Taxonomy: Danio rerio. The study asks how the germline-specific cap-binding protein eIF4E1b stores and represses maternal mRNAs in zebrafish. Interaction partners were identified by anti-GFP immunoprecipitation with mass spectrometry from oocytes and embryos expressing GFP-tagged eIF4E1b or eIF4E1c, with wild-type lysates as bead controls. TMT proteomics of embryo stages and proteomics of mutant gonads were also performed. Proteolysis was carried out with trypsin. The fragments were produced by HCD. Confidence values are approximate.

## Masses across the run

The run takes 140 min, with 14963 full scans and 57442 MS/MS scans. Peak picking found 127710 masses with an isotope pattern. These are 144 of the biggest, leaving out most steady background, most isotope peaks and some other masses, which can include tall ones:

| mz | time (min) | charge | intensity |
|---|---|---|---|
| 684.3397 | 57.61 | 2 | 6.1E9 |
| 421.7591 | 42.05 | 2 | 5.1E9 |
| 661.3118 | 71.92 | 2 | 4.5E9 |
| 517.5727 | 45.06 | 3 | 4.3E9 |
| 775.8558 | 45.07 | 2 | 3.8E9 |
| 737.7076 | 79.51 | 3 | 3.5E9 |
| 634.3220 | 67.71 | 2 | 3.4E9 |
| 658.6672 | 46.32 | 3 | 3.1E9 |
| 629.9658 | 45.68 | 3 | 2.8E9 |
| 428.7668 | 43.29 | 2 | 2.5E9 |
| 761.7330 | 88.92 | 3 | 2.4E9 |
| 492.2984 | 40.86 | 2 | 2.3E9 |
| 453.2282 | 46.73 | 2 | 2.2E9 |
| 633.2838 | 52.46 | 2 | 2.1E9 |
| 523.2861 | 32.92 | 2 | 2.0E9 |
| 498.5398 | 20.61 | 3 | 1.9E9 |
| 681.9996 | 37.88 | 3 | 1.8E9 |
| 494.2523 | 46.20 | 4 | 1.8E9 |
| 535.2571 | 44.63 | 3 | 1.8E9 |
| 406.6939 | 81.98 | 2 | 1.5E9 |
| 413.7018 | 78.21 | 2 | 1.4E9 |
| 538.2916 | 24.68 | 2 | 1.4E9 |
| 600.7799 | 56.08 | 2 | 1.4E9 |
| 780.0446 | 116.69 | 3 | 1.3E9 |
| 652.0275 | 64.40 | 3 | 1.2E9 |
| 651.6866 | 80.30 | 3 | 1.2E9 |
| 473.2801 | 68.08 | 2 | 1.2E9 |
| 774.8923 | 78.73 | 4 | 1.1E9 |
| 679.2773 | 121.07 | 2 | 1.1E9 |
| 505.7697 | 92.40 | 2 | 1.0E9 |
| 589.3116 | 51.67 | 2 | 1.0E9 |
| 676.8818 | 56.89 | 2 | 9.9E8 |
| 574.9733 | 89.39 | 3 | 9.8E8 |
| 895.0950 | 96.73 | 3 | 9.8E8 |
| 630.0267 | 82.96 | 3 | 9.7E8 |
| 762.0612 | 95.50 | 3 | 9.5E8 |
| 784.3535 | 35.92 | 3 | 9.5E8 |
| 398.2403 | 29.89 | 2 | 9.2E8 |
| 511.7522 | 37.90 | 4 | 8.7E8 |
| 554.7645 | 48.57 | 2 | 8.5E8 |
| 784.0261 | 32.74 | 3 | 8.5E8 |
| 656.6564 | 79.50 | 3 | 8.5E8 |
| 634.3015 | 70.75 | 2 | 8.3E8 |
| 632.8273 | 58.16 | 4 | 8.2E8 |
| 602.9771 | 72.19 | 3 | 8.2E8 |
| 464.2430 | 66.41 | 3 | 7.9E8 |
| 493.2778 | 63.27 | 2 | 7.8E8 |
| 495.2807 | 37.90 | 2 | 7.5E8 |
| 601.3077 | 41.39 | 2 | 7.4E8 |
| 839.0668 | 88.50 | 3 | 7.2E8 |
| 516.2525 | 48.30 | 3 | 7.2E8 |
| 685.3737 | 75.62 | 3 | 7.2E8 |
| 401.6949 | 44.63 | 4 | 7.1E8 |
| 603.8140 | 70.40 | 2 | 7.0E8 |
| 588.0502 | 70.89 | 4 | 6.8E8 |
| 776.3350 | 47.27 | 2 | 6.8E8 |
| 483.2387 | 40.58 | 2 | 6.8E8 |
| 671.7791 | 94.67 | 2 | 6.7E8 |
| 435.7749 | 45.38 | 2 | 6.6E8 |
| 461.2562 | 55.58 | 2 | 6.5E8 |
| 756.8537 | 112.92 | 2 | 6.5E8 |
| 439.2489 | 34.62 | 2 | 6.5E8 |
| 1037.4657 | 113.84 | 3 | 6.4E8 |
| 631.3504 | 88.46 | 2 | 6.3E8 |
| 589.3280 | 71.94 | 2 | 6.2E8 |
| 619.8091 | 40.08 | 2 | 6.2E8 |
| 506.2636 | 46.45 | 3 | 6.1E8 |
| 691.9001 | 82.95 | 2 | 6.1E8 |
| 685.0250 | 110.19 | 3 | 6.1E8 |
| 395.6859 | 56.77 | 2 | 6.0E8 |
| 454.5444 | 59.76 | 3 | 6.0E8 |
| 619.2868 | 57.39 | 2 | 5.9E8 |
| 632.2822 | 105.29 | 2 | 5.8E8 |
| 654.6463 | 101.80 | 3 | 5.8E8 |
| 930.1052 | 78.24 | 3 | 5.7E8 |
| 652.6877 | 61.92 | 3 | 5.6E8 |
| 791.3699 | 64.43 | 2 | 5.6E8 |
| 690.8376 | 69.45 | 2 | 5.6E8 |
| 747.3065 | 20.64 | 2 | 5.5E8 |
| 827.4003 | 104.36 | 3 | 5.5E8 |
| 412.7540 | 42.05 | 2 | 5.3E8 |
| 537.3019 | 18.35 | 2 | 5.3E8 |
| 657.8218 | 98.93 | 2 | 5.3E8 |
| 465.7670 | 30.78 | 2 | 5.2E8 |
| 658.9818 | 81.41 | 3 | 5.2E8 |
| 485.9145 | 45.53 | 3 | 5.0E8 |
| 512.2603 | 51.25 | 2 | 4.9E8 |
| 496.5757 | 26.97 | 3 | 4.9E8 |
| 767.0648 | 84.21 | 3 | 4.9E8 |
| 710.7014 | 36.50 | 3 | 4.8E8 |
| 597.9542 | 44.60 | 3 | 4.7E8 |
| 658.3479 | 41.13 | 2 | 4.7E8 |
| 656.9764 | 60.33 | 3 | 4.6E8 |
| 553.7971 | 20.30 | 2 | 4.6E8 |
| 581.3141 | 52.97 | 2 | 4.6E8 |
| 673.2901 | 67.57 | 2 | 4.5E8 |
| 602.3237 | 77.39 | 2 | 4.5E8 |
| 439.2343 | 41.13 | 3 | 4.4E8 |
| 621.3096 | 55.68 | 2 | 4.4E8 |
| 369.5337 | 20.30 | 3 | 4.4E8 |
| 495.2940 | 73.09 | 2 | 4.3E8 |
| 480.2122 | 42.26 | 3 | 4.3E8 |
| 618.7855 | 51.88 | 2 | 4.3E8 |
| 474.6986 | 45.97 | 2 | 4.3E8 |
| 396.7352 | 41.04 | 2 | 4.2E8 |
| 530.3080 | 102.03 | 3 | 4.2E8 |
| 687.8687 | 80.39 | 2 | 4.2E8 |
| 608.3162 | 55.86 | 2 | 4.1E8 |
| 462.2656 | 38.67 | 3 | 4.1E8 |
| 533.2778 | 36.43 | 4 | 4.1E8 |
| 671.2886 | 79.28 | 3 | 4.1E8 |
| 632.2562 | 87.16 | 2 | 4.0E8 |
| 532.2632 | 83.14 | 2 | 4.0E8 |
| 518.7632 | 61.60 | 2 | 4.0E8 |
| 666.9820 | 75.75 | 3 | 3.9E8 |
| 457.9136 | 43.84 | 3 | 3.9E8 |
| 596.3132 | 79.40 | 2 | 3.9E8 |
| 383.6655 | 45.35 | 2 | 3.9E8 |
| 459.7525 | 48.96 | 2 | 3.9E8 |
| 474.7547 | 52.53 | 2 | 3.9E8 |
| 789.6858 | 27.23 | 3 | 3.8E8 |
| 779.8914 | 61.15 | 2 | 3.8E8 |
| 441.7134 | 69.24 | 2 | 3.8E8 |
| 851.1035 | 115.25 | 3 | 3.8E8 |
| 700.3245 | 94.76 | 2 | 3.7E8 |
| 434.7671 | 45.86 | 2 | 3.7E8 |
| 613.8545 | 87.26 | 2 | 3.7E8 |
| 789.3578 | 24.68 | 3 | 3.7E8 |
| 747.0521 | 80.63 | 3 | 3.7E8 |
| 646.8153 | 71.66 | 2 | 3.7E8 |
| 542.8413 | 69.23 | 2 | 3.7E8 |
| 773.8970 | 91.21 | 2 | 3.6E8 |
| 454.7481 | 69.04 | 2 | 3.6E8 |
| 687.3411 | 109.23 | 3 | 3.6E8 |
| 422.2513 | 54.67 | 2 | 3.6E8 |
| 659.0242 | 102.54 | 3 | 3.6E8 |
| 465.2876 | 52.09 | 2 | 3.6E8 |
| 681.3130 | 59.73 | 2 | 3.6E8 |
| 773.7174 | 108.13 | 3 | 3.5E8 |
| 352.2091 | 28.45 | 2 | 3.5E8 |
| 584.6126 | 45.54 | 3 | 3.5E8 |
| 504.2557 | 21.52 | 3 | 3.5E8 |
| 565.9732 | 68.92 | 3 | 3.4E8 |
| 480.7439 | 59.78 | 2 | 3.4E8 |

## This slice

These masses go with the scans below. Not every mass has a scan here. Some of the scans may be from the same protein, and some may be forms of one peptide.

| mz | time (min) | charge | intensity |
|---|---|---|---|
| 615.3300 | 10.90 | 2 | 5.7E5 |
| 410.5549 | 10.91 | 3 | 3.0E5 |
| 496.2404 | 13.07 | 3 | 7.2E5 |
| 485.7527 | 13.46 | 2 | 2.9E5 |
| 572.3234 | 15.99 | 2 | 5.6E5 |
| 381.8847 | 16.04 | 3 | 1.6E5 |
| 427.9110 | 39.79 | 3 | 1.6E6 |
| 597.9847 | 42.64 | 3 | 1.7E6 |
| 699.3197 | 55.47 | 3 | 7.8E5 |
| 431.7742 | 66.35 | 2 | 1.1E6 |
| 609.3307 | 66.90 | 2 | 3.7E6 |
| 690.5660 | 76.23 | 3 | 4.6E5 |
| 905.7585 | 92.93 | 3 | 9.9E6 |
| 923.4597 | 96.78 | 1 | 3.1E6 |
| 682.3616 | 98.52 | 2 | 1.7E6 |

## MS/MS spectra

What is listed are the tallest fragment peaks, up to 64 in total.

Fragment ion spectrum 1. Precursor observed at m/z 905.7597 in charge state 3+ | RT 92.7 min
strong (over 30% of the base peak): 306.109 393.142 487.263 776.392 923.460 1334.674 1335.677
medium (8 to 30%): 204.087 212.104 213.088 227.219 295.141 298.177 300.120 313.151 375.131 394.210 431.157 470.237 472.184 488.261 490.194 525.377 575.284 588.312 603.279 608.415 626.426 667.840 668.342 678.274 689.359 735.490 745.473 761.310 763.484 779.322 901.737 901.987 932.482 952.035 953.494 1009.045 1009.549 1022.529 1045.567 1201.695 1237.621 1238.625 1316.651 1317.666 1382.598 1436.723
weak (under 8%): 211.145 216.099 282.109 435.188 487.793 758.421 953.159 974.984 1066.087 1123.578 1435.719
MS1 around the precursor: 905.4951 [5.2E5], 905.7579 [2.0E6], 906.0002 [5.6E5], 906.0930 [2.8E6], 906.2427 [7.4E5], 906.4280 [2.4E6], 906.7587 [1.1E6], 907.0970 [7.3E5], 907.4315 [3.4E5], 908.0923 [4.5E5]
Peptide candidates: none found

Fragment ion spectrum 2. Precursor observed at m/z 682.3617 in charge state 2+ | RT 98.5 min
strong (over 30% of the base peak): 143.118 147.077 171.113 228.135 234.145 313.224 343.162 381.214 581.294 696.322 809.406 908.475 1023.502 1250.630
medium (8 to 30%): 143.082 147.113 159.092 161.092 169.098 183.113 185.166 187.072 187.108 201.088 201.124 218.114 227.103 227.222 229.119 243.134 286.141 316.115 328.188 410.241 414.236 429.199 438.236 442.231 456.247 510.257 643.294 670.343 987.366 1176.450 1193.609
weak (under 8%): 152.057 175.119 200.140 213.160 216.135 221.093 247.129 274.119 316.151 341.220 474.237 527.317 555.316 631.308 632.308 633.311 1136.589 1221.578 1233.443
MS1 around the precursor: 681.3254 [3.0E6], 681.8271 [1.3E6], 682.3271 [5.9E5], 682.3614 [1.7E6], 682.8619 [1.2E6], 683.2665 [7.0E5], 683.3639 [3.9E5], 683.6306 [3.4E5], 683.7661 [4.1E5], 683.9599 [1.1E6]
Peptide candidates:
- LGGLDVLDAEFSK [99%]
Source protein: Protein phosphatase 1L (ppm1la, A0JMP2)
Ions assigned:
143.118 a2
147.113 y1
171.113 b2
185.166 int VL-CO
187.072 int DA
200.140 a3
201.088 int AE
201.124 int LD-CO
213.160 int VL
216.135 y2-H2O
228.135 b3
229.119 int LD
234.145 y2
286.141 int GLD
313.224 a4
316.115 int DAE
328.188 int LDV
341.220 b4
343.162 int GGLD
381.214 y3
429.199 int LDAE
438.236 b5-H2O
456.247 b5
510.257 y4
527.317 a6
555.316 b6
581.294 y5
696.322 y6
809.406 y7
908.475 y8
1023.502 y9
1136.589 y10
1193.609 y11
1250.630 y12

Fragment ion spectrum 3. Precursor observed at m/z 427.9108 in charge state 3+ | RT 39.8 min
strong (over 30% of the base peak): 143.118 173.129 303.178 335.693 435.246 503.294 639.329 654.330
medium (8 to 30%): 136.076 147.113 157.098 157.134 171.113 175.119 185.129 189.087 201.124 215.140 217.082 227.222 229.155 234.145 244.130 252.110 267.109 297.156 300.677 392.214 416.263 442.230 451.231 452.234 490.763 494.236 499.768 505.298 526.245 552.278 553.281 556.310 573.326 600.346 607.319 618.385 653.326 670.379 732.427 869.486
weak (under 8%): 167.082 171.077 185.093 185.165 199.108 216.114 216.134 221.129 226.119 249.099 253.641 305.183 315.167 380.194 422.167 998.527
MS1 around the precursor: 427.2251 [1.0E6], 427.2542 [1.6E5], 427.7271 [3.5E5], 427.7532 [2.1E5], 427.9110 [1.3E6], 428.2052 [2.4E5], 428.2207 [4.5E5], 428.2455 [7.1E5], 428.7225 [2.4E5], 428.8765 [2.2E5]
Peptide candidates:
- AVIEHNLLSASK [99%]
Source protein: COP9 signalosome complex subunit 4 (cops4, Q6P0H6)
Ions assigned:
143.118 a2
147.113 y1
171.113 b2
216.134 y2-H2O
234.145 y2
305.183 y3
380.194 int IEH
392.214 y4
435.246 y8++
490.763 y9-H2O++
494.236 int IEHN
499.768 y9++
505.298 y5
556.310 y10++
618.385 y6
732.427 y7
869.486 y8
998.527 y9

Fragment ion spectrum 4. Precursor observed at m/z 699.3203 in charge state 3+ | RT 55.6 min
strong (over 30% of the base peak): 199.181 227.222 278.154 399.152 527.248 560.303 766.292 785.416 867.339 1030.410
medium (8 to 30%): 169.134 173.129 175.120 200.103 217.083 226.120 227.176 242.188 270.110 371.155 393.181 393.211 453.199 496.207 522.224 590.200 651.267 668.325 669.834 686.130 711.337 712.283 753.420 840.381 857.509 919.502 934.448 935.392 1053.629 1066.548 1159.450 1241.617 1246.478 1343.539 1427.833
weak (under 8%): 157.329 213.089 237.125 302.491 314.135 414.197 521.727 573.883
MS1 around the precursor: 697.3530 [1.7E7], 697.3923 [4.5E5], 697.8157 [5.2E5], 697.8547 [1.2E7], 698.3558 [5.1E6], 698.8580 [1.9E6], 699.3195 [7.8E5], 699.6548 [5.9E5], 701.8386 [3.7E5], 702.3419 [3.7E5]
Peptide candidates:
- LLKPGDEPSEYTDEEDMK [99%]
Source protein: Membrane-associated progesterone receptor component 2 (pgrmc2, Q7SZC7)
Ions assigned:
169.134 b3-H2O++
199.181 a2
217.083 int SE
227.176 b2
242.188 int LK
270.110 int PGD
278.154 y2
314.135 int EPS
393.181 y3
399.152 int PGDE
496.207 int PGDEP
522.224 y4
651.267 y5
753.420 b7
766.292 y6
867.339 y7
919.502 b9-H2O
935.392 y16++
1030.410 y8
1066.548 b10
1159.450 y9
1246.478 y10
1343.539 y11

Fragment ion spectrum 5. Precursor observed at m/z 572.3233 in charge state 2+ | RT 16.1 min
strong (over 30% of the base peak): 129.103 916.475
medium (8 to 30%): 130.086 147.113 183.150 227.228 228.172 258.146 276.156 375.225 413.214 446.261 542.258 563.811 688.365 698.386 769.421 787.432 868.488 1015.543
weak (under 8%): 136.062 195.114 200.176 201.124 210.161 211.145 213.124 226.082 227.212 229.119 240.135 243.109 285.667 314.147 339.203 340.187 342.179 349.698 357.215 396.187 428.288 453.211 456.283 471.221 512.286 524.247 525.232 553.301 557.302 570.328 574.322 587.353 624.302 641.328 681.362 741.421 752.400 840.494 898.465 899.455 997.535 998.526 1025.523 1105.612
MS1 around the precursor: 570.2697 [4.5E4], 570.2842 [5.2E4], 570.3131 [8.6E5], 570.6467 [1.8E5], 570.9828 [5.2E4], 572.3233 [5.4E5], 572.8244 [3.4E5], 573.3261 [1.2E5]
Peptide candidates:
- KVEVNQAVEK [99%]
Source protein: S100 calcium-binding protein U (s100u, A5WW31)
Ions assigned:
129.103 y1-H2O
130.086 y1-NH3
147.113 y1
200.176 a2
201.124 int VE-CO
210.161 b2-H2O
211.145 b2-NH3
228.172 b2
229.119 int VE
243.109 int NQ
258.146 y2-H2O
276.156 y2
285.667 b5++
314.147 int NQA
339.203 b3-H2O
340.187 b3-NH3
342.179 int VNQ
349.698 b6++
357.215 b3
375.225 y3
413.214 int VNQA
428.288 a4
446.261 y4
456.283 b4
471.221 int EVNQ
553.301 b5-NH3
563.811 precursor-NH3++
570.328 b5
574.322 y5
681.362 b6-NH3
688.365 y6
698.386 b6
752.400 b7-NH3
769.421 b7
787.432 y7
840.494 a8
868.488 b8
898.465 y8-H2O
899.455 y8-NH3
916.475 y8
997.535 b9
998.526 y9-NH3
1015.543 y9

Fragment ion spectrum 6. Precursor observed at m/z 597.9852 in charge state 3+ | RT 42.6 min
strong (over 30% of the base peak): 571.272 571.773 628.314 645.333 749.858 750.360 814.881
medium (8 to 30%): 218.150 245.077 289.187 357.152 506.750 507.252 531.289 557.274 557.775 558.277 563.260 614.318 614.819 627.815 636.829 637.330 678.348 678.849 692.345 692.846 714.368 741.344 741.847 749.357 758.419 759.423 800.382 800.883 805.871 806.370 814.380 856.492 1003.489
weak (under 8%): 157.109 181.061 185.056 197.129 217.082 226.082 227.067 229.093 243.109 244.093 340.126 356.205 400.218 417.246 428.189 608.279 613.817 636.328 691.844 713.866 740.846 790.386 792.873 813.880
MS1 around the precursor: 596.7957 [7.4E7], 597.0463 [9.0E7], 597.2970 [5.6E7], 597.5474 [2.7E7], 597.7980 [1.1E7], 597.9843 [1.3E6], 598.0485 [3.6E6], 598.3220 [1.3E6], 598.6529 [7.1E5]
Peptide candidates:
- VAHEGNLSQPSLGINQK [55%]
Source protein: Protein ITPRID2 isoform X1 (itprid2, A0AC58GHL7), if the peptide is right
Ions assigned:
608.279 b6
636.829 b13-H2O++
637.330 b13-H2O++ 13C
759.423 y7
790.386 b8-H2O
856.492 y8
Looks chimeric with: RQAQQERDELQDEINNQAAK (4+), giving y2 218.150, y3 289.187, b3 356.205, y4 417.246, y5 531.289, y6 645.333, y7 758.419

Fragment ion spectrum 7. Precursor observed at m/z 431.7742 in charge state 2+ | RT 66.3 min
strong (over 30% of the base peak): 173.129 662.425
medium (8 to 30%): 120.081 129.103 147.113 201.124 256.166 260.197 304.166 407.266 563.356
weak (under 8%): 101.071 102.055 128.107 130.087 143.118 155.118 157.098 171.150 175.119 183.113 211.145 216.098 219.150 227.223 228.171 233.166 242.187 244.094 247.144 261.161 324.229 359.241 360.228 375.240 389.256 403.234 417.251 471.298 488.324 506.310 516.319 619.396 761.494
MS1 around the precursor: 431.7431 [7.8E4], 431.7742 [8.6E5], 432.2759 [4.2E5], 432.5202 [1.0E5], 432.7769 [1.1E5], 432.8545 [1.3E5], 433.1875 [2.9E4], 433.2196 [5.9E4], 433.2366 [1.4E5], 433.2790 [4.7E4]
Peptide candidates:
- TVVGVFLK [99%]
Source protein: S100 calcium-binding protein U (s100u, A5WW31)
Ions assigned:
120.081 immonium F
129.103 y1-H2O
130.087 y1-NH3
147.113 y1
157.098 int VG
173.129 a2
183.113 b2-H2O
201.124 b2
219.150 int VF-CO
233.166 int FL-CO
242.187 y2-H2O
247.144 int VF
256.166 int VVG
260.197 y2
261.161 int FL
304.166 int GVF
360.228 int VFL
389.256 y3-H2O
403.234 int VGVF
407.266 y3
417.251 int GVFL
488.324 y4-H2O
563.356 y5
662.425 y6
761.494 y7

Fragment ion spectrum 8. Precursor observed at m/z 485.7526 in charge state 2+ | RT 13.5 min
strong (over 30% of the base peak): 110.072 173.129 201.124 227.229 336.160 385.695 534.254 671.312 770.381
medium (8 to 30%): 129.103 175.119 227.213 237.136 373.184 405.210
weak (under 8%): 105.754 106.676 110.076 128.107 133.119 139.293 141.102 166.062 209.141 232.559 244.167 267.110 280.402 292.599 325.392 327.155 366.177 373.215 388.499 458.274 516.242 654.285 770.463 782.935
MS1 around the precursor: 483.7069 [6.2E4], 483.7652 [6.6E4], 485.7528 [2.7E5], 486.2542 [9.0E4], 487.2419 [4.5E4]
Peptide candidates:
- SIVHETER [90%]
Source protein: COP9 signalosome complex subunit 4 (cops4, Q6P0H6)
Ions assigned:
110.072 immonium H
173.129 a2
175.119 y1
201.124 b2
209.141 int VH-CO
237.136 int VH
267.110 int HE
327.155 y5-H2O++
336.160 y5++
366.177 int VHE
385.695 y6++
405.210 y3
516.242 y4-H2O
534.254 y4
654.285 y5-NH3
671.312 y5
770.381 y6

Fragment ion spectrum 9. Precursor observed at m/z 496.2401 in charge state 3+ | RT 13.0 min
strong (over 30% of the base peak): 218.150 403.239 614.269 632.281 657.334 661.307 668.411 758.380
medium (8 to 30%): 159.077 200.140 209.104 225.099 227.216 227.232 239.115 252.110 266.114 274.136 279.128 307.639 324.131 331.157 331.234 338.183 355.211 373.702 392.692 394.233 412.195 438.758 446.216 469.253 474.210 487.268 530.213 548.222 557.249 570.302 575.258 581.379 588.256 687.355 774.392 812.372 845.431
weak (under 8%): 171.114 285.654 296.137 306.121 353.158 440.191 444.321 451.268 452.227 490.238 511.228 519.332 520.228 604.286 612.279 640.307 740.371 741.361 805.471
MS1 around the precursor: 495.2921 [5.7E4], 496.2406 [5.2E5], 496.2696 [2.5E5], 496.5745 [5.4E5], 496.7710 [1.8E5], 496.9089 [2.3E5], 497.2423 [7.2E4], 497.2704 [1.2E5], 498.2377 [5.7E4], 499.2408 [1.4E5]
Peptide candidates:
- [Gln->pyro-Glu]-QGPAHTGPTSTNHAK [99%]
Source protein: Claudin (cldn11a, Q6DHL0)
Ions assigned:
159.077 int TG
200.140 y2-H2O
209.104 int AH
218.150 y2
239.115 int HT
252.110 int NH
266.114 b3
279.128 b6-H2O++
285.654 y5++
296.137 int HTG
307.639 b7-H2O++
338.183 y3-NH3
353.158 int TNH
355.211 y3
440.191 int STNH
446.216 a5
452.227 y4-NH3
469.253 y4
474.210 b5
490.238 precursor-H2O+++
557.249 b6-H2O
570.302 y5
575.258 b6
604.286 a7
614.269 b7-H2O
632.281 b7
640.307 y6-NH3
657.334 y6
740.371 y7-H2O
741.361 y7-NH3
758.380 y7
812.372 b9-H2O
Looks chimeric with: DAHSHLLAK (2+), giving b3 324.131, y3 331.234, y4 444.321, b5 548.222, y5 581.379, b6 661.307, y6 668.411, b7 774.392, y7 805.471, b8 845.431

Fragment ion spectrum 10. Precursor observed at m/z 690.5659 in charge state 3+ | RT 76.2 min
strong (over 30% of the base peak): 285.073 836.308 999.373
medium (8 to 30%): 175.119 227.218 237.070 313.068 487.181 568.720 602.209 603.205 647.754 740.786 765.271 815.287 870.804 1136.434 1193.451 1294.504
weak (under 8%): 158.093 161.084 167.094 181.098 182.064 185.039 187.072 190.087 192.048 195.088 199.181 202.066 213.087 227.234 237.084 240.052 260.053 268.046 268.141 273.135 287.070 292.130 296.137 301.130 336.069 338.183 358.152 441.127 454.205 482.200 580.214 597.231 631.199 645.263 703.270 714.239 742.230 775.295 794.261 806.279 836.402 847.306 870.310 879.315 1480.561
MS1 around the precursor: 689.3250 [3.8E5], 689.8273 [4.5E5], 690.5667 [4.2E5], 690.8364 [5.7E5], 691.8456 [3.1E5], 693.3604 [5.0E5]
Peptide candidates:
- C[+45.9877]YQC[+45.9877]GETGHYAYDC[+45.9877]YR [90%]
Source protein: Serine and arginine rich splicing factor 7a isoform X1 (srsf7a, Q6P0K2)
Ions assigned:
158.093 y1-NH3
161.084 y2-NH3++
167.094 int GH-CO
175.119 y1
187.072 int GE
195.088 int GH
273.135 int HY-CO
285.073 a2
292.130 int YQ
296.137 int TGH
301.130 int HY
313.068 b2
336.069 int C[+45.9877]GE
338.183 y2
358.152 int GHY
441.127 b3
487.181 y3
568.720 y8++
597.231 y9++
602.209 y4
647.754 y10++
703.270 y11-H2O++
740.786 y12++
765.271 y5
806.279 y13-H2O++
815.287 y13++
836.308 y6
870.310 y14-H2O++
870.804 y14-NH3++
879.315 y14++
999.373 y7
1136.434 y8
1193.451 y9
1294.504 y10
1480.561 y12

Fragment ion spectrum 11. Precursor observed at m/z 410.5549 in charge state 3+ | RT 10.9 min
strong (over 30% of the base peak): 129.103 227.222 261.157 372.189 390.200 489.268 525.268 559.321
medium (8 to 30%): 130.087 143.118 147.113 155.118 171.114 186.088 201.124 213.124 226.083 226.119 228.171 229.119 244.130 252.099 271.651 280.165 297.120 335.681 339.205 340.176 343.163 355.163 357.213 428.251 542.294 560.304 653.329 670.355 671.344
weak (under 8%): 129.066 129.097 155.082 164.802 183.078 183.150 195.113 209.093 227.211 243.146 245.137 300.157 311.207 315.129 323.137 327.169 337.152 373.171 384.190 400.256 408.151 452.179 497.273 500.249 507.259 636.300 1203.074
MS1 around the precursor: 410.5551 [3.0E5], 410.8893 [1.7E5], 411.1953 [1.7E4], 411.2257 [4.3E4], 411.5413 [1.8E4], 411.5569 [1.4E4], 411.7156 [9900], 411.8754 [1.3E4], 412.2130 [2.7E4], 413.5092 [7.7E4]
Peptide candidates:
- KVEANQAVENK [99%]
Source protein: S100 calcium-binding protein U (s100u, A5WW31)
Ions assigned:
129.103 y1-H2O
130.087 y1-NH3
143.118 int AV-CO
147.113 y1
171.114 int AV
186.088 int AN
201.124 int VE-CO
228.171 b2
229.119 int VE
243.146 y2-H2O
244.130 y2-NH3
245.137 y4++
261.157 y2
271.651 b5++
297.120 int EAN-H2O
300.157 int VEA
315.129 int EAN
327.169 b6-NH3++
335.681 b6++
339.205 b3-H2O
343.163 int VEN
357.213 b3
372.189 y3-H2O
373.171 y3-NH3
390.200 y3
400.256 a4
428.251 b4
489.268 y4
525.268 b5-NH3
542.294 b5
560.304 y5
653.329 b6-NH3
670.355 b6
671.344 y6-NH3

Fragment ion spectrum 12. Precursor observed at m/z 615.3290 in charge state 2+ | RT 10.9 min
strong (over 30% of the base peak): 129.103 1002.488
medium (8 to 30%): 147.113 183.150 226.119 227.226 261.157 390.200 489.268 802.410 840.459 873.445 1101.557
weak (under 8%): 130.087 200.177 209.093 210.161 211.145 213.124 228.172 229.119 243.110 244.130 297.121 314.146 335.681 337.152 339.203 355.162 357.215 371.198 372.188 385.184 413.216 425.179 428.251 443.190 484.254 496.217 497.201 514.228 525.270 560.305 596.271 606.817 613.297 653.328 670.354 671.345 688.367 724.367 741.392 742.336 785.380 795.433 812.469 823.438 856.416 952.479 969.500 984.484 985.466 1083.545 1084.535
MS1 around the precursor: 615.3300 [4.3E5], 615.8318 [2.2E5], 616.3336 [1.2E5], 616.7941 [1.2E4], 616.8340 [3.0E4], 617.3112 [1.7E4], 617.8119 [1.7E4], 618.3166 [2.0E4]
Same neutral mass as scan 11, in a different charge state and at about the same time. Shared peaks include that scan's b4, b6, b6++, y1, y2, y3, y4 and y5.
Peptide candidates:
- KVEANQAVENK [99%]
Source protein: S100 calcium-binding protein U (s100u, A5WW31)
Ions assigned:
129.103 y1-H2O
130.087 y1-NH3
147.113 y1
200.177 a2
210.161 b2-H2O
211.145 b2-NH3
228.172 b2
229.119 int VE
243.110 int NQ
244.130 y2-NH3
261.157 y2
314.146 int ANQ
335.681 b6++
339.203 b3-H2O
357.215 b3
371.198 b7++
372.188 y3-H2O
385.184 int ANQA
390.200 y3
413.216 int NQAV
428.251 b4
443.190 int EANQ
489.268 y4
525.270 b5-NH3
560.305 y5
606.817 precursor-NH3++
653.328 b6-NH3
670.354 b6
688.367 y6
724.367 b7-NH3
741.392 b7
785.380 y7-NH3
802.410 y7
812.469 a8
823.438 b8-NH3
840.459 b8
856.416 y8-NH3
873.445 y8
952.479 b9-NH3
969.500 b9
984.484 y9-H2O
985.466 y9-NH3
1002.488 y9
1083.545 b10
1084.535 y10-NH3
1101.557 y10

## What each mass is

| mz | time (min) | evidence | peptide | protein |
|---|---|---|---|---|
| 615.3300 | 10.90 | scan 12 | KVEANQAVENK | s100u |
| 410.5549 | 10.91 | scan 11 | KVEANQAVENK | s100u |
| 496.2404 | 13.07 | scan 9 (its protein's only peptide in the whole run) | [Gln->pyro-Glu]-QGPAHTGPTSTNHAK | cldn11a (rests on one peptide) |
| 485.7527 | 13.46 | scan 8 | SIVHETER | cops4 |
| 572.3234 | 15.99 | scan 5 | KVEVNQAVEK | s100u |
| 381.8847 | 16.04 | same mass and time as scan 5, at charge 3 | KVEVNQAVEK | s100u |
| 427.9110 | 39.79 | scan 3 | AVIEHNLLSASK | cops4 |
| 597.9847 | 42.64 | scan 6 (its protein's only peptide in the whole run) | VAHEGNLSQPSLGINQK (uncertain) | itprid2, if the peptide is right (rests on one peptide) |
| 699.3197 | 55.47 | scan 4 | LLKPGDEPSEYTDEEDMK | pgrmc2 |
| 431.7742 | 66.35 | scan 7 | TVVGVFLK | s100u |
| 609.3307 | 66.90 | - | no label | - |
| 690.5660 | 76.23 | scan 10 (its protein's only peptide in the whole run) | C[+45.9877]YQC[+45.9877]GETGHYAYDC[+45.9877]YR | srsf7a (rests on one peptide) |
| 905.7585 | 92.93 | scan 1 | no label | - |
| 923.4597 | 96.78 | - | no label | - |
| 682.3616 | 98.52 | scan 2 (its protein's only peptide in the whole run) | LGGLDVLDAEFSK | ppm1la (rests on one peptide) |

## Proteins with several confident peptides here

- Scans 3 and 8: 2 peptides of COP9 signalosome complex subunit 4 (cops4, Q6P0H6). These scans cover residues 215-222 and 303-314 of its 406 residues.
- Scans 5, 7, 11 and 12: 3 peptides of S100 calcium-binding protein U (s100u, A5WW31). These scans cover residues 7-14, 174-184 and 189-198 of its 240 residues.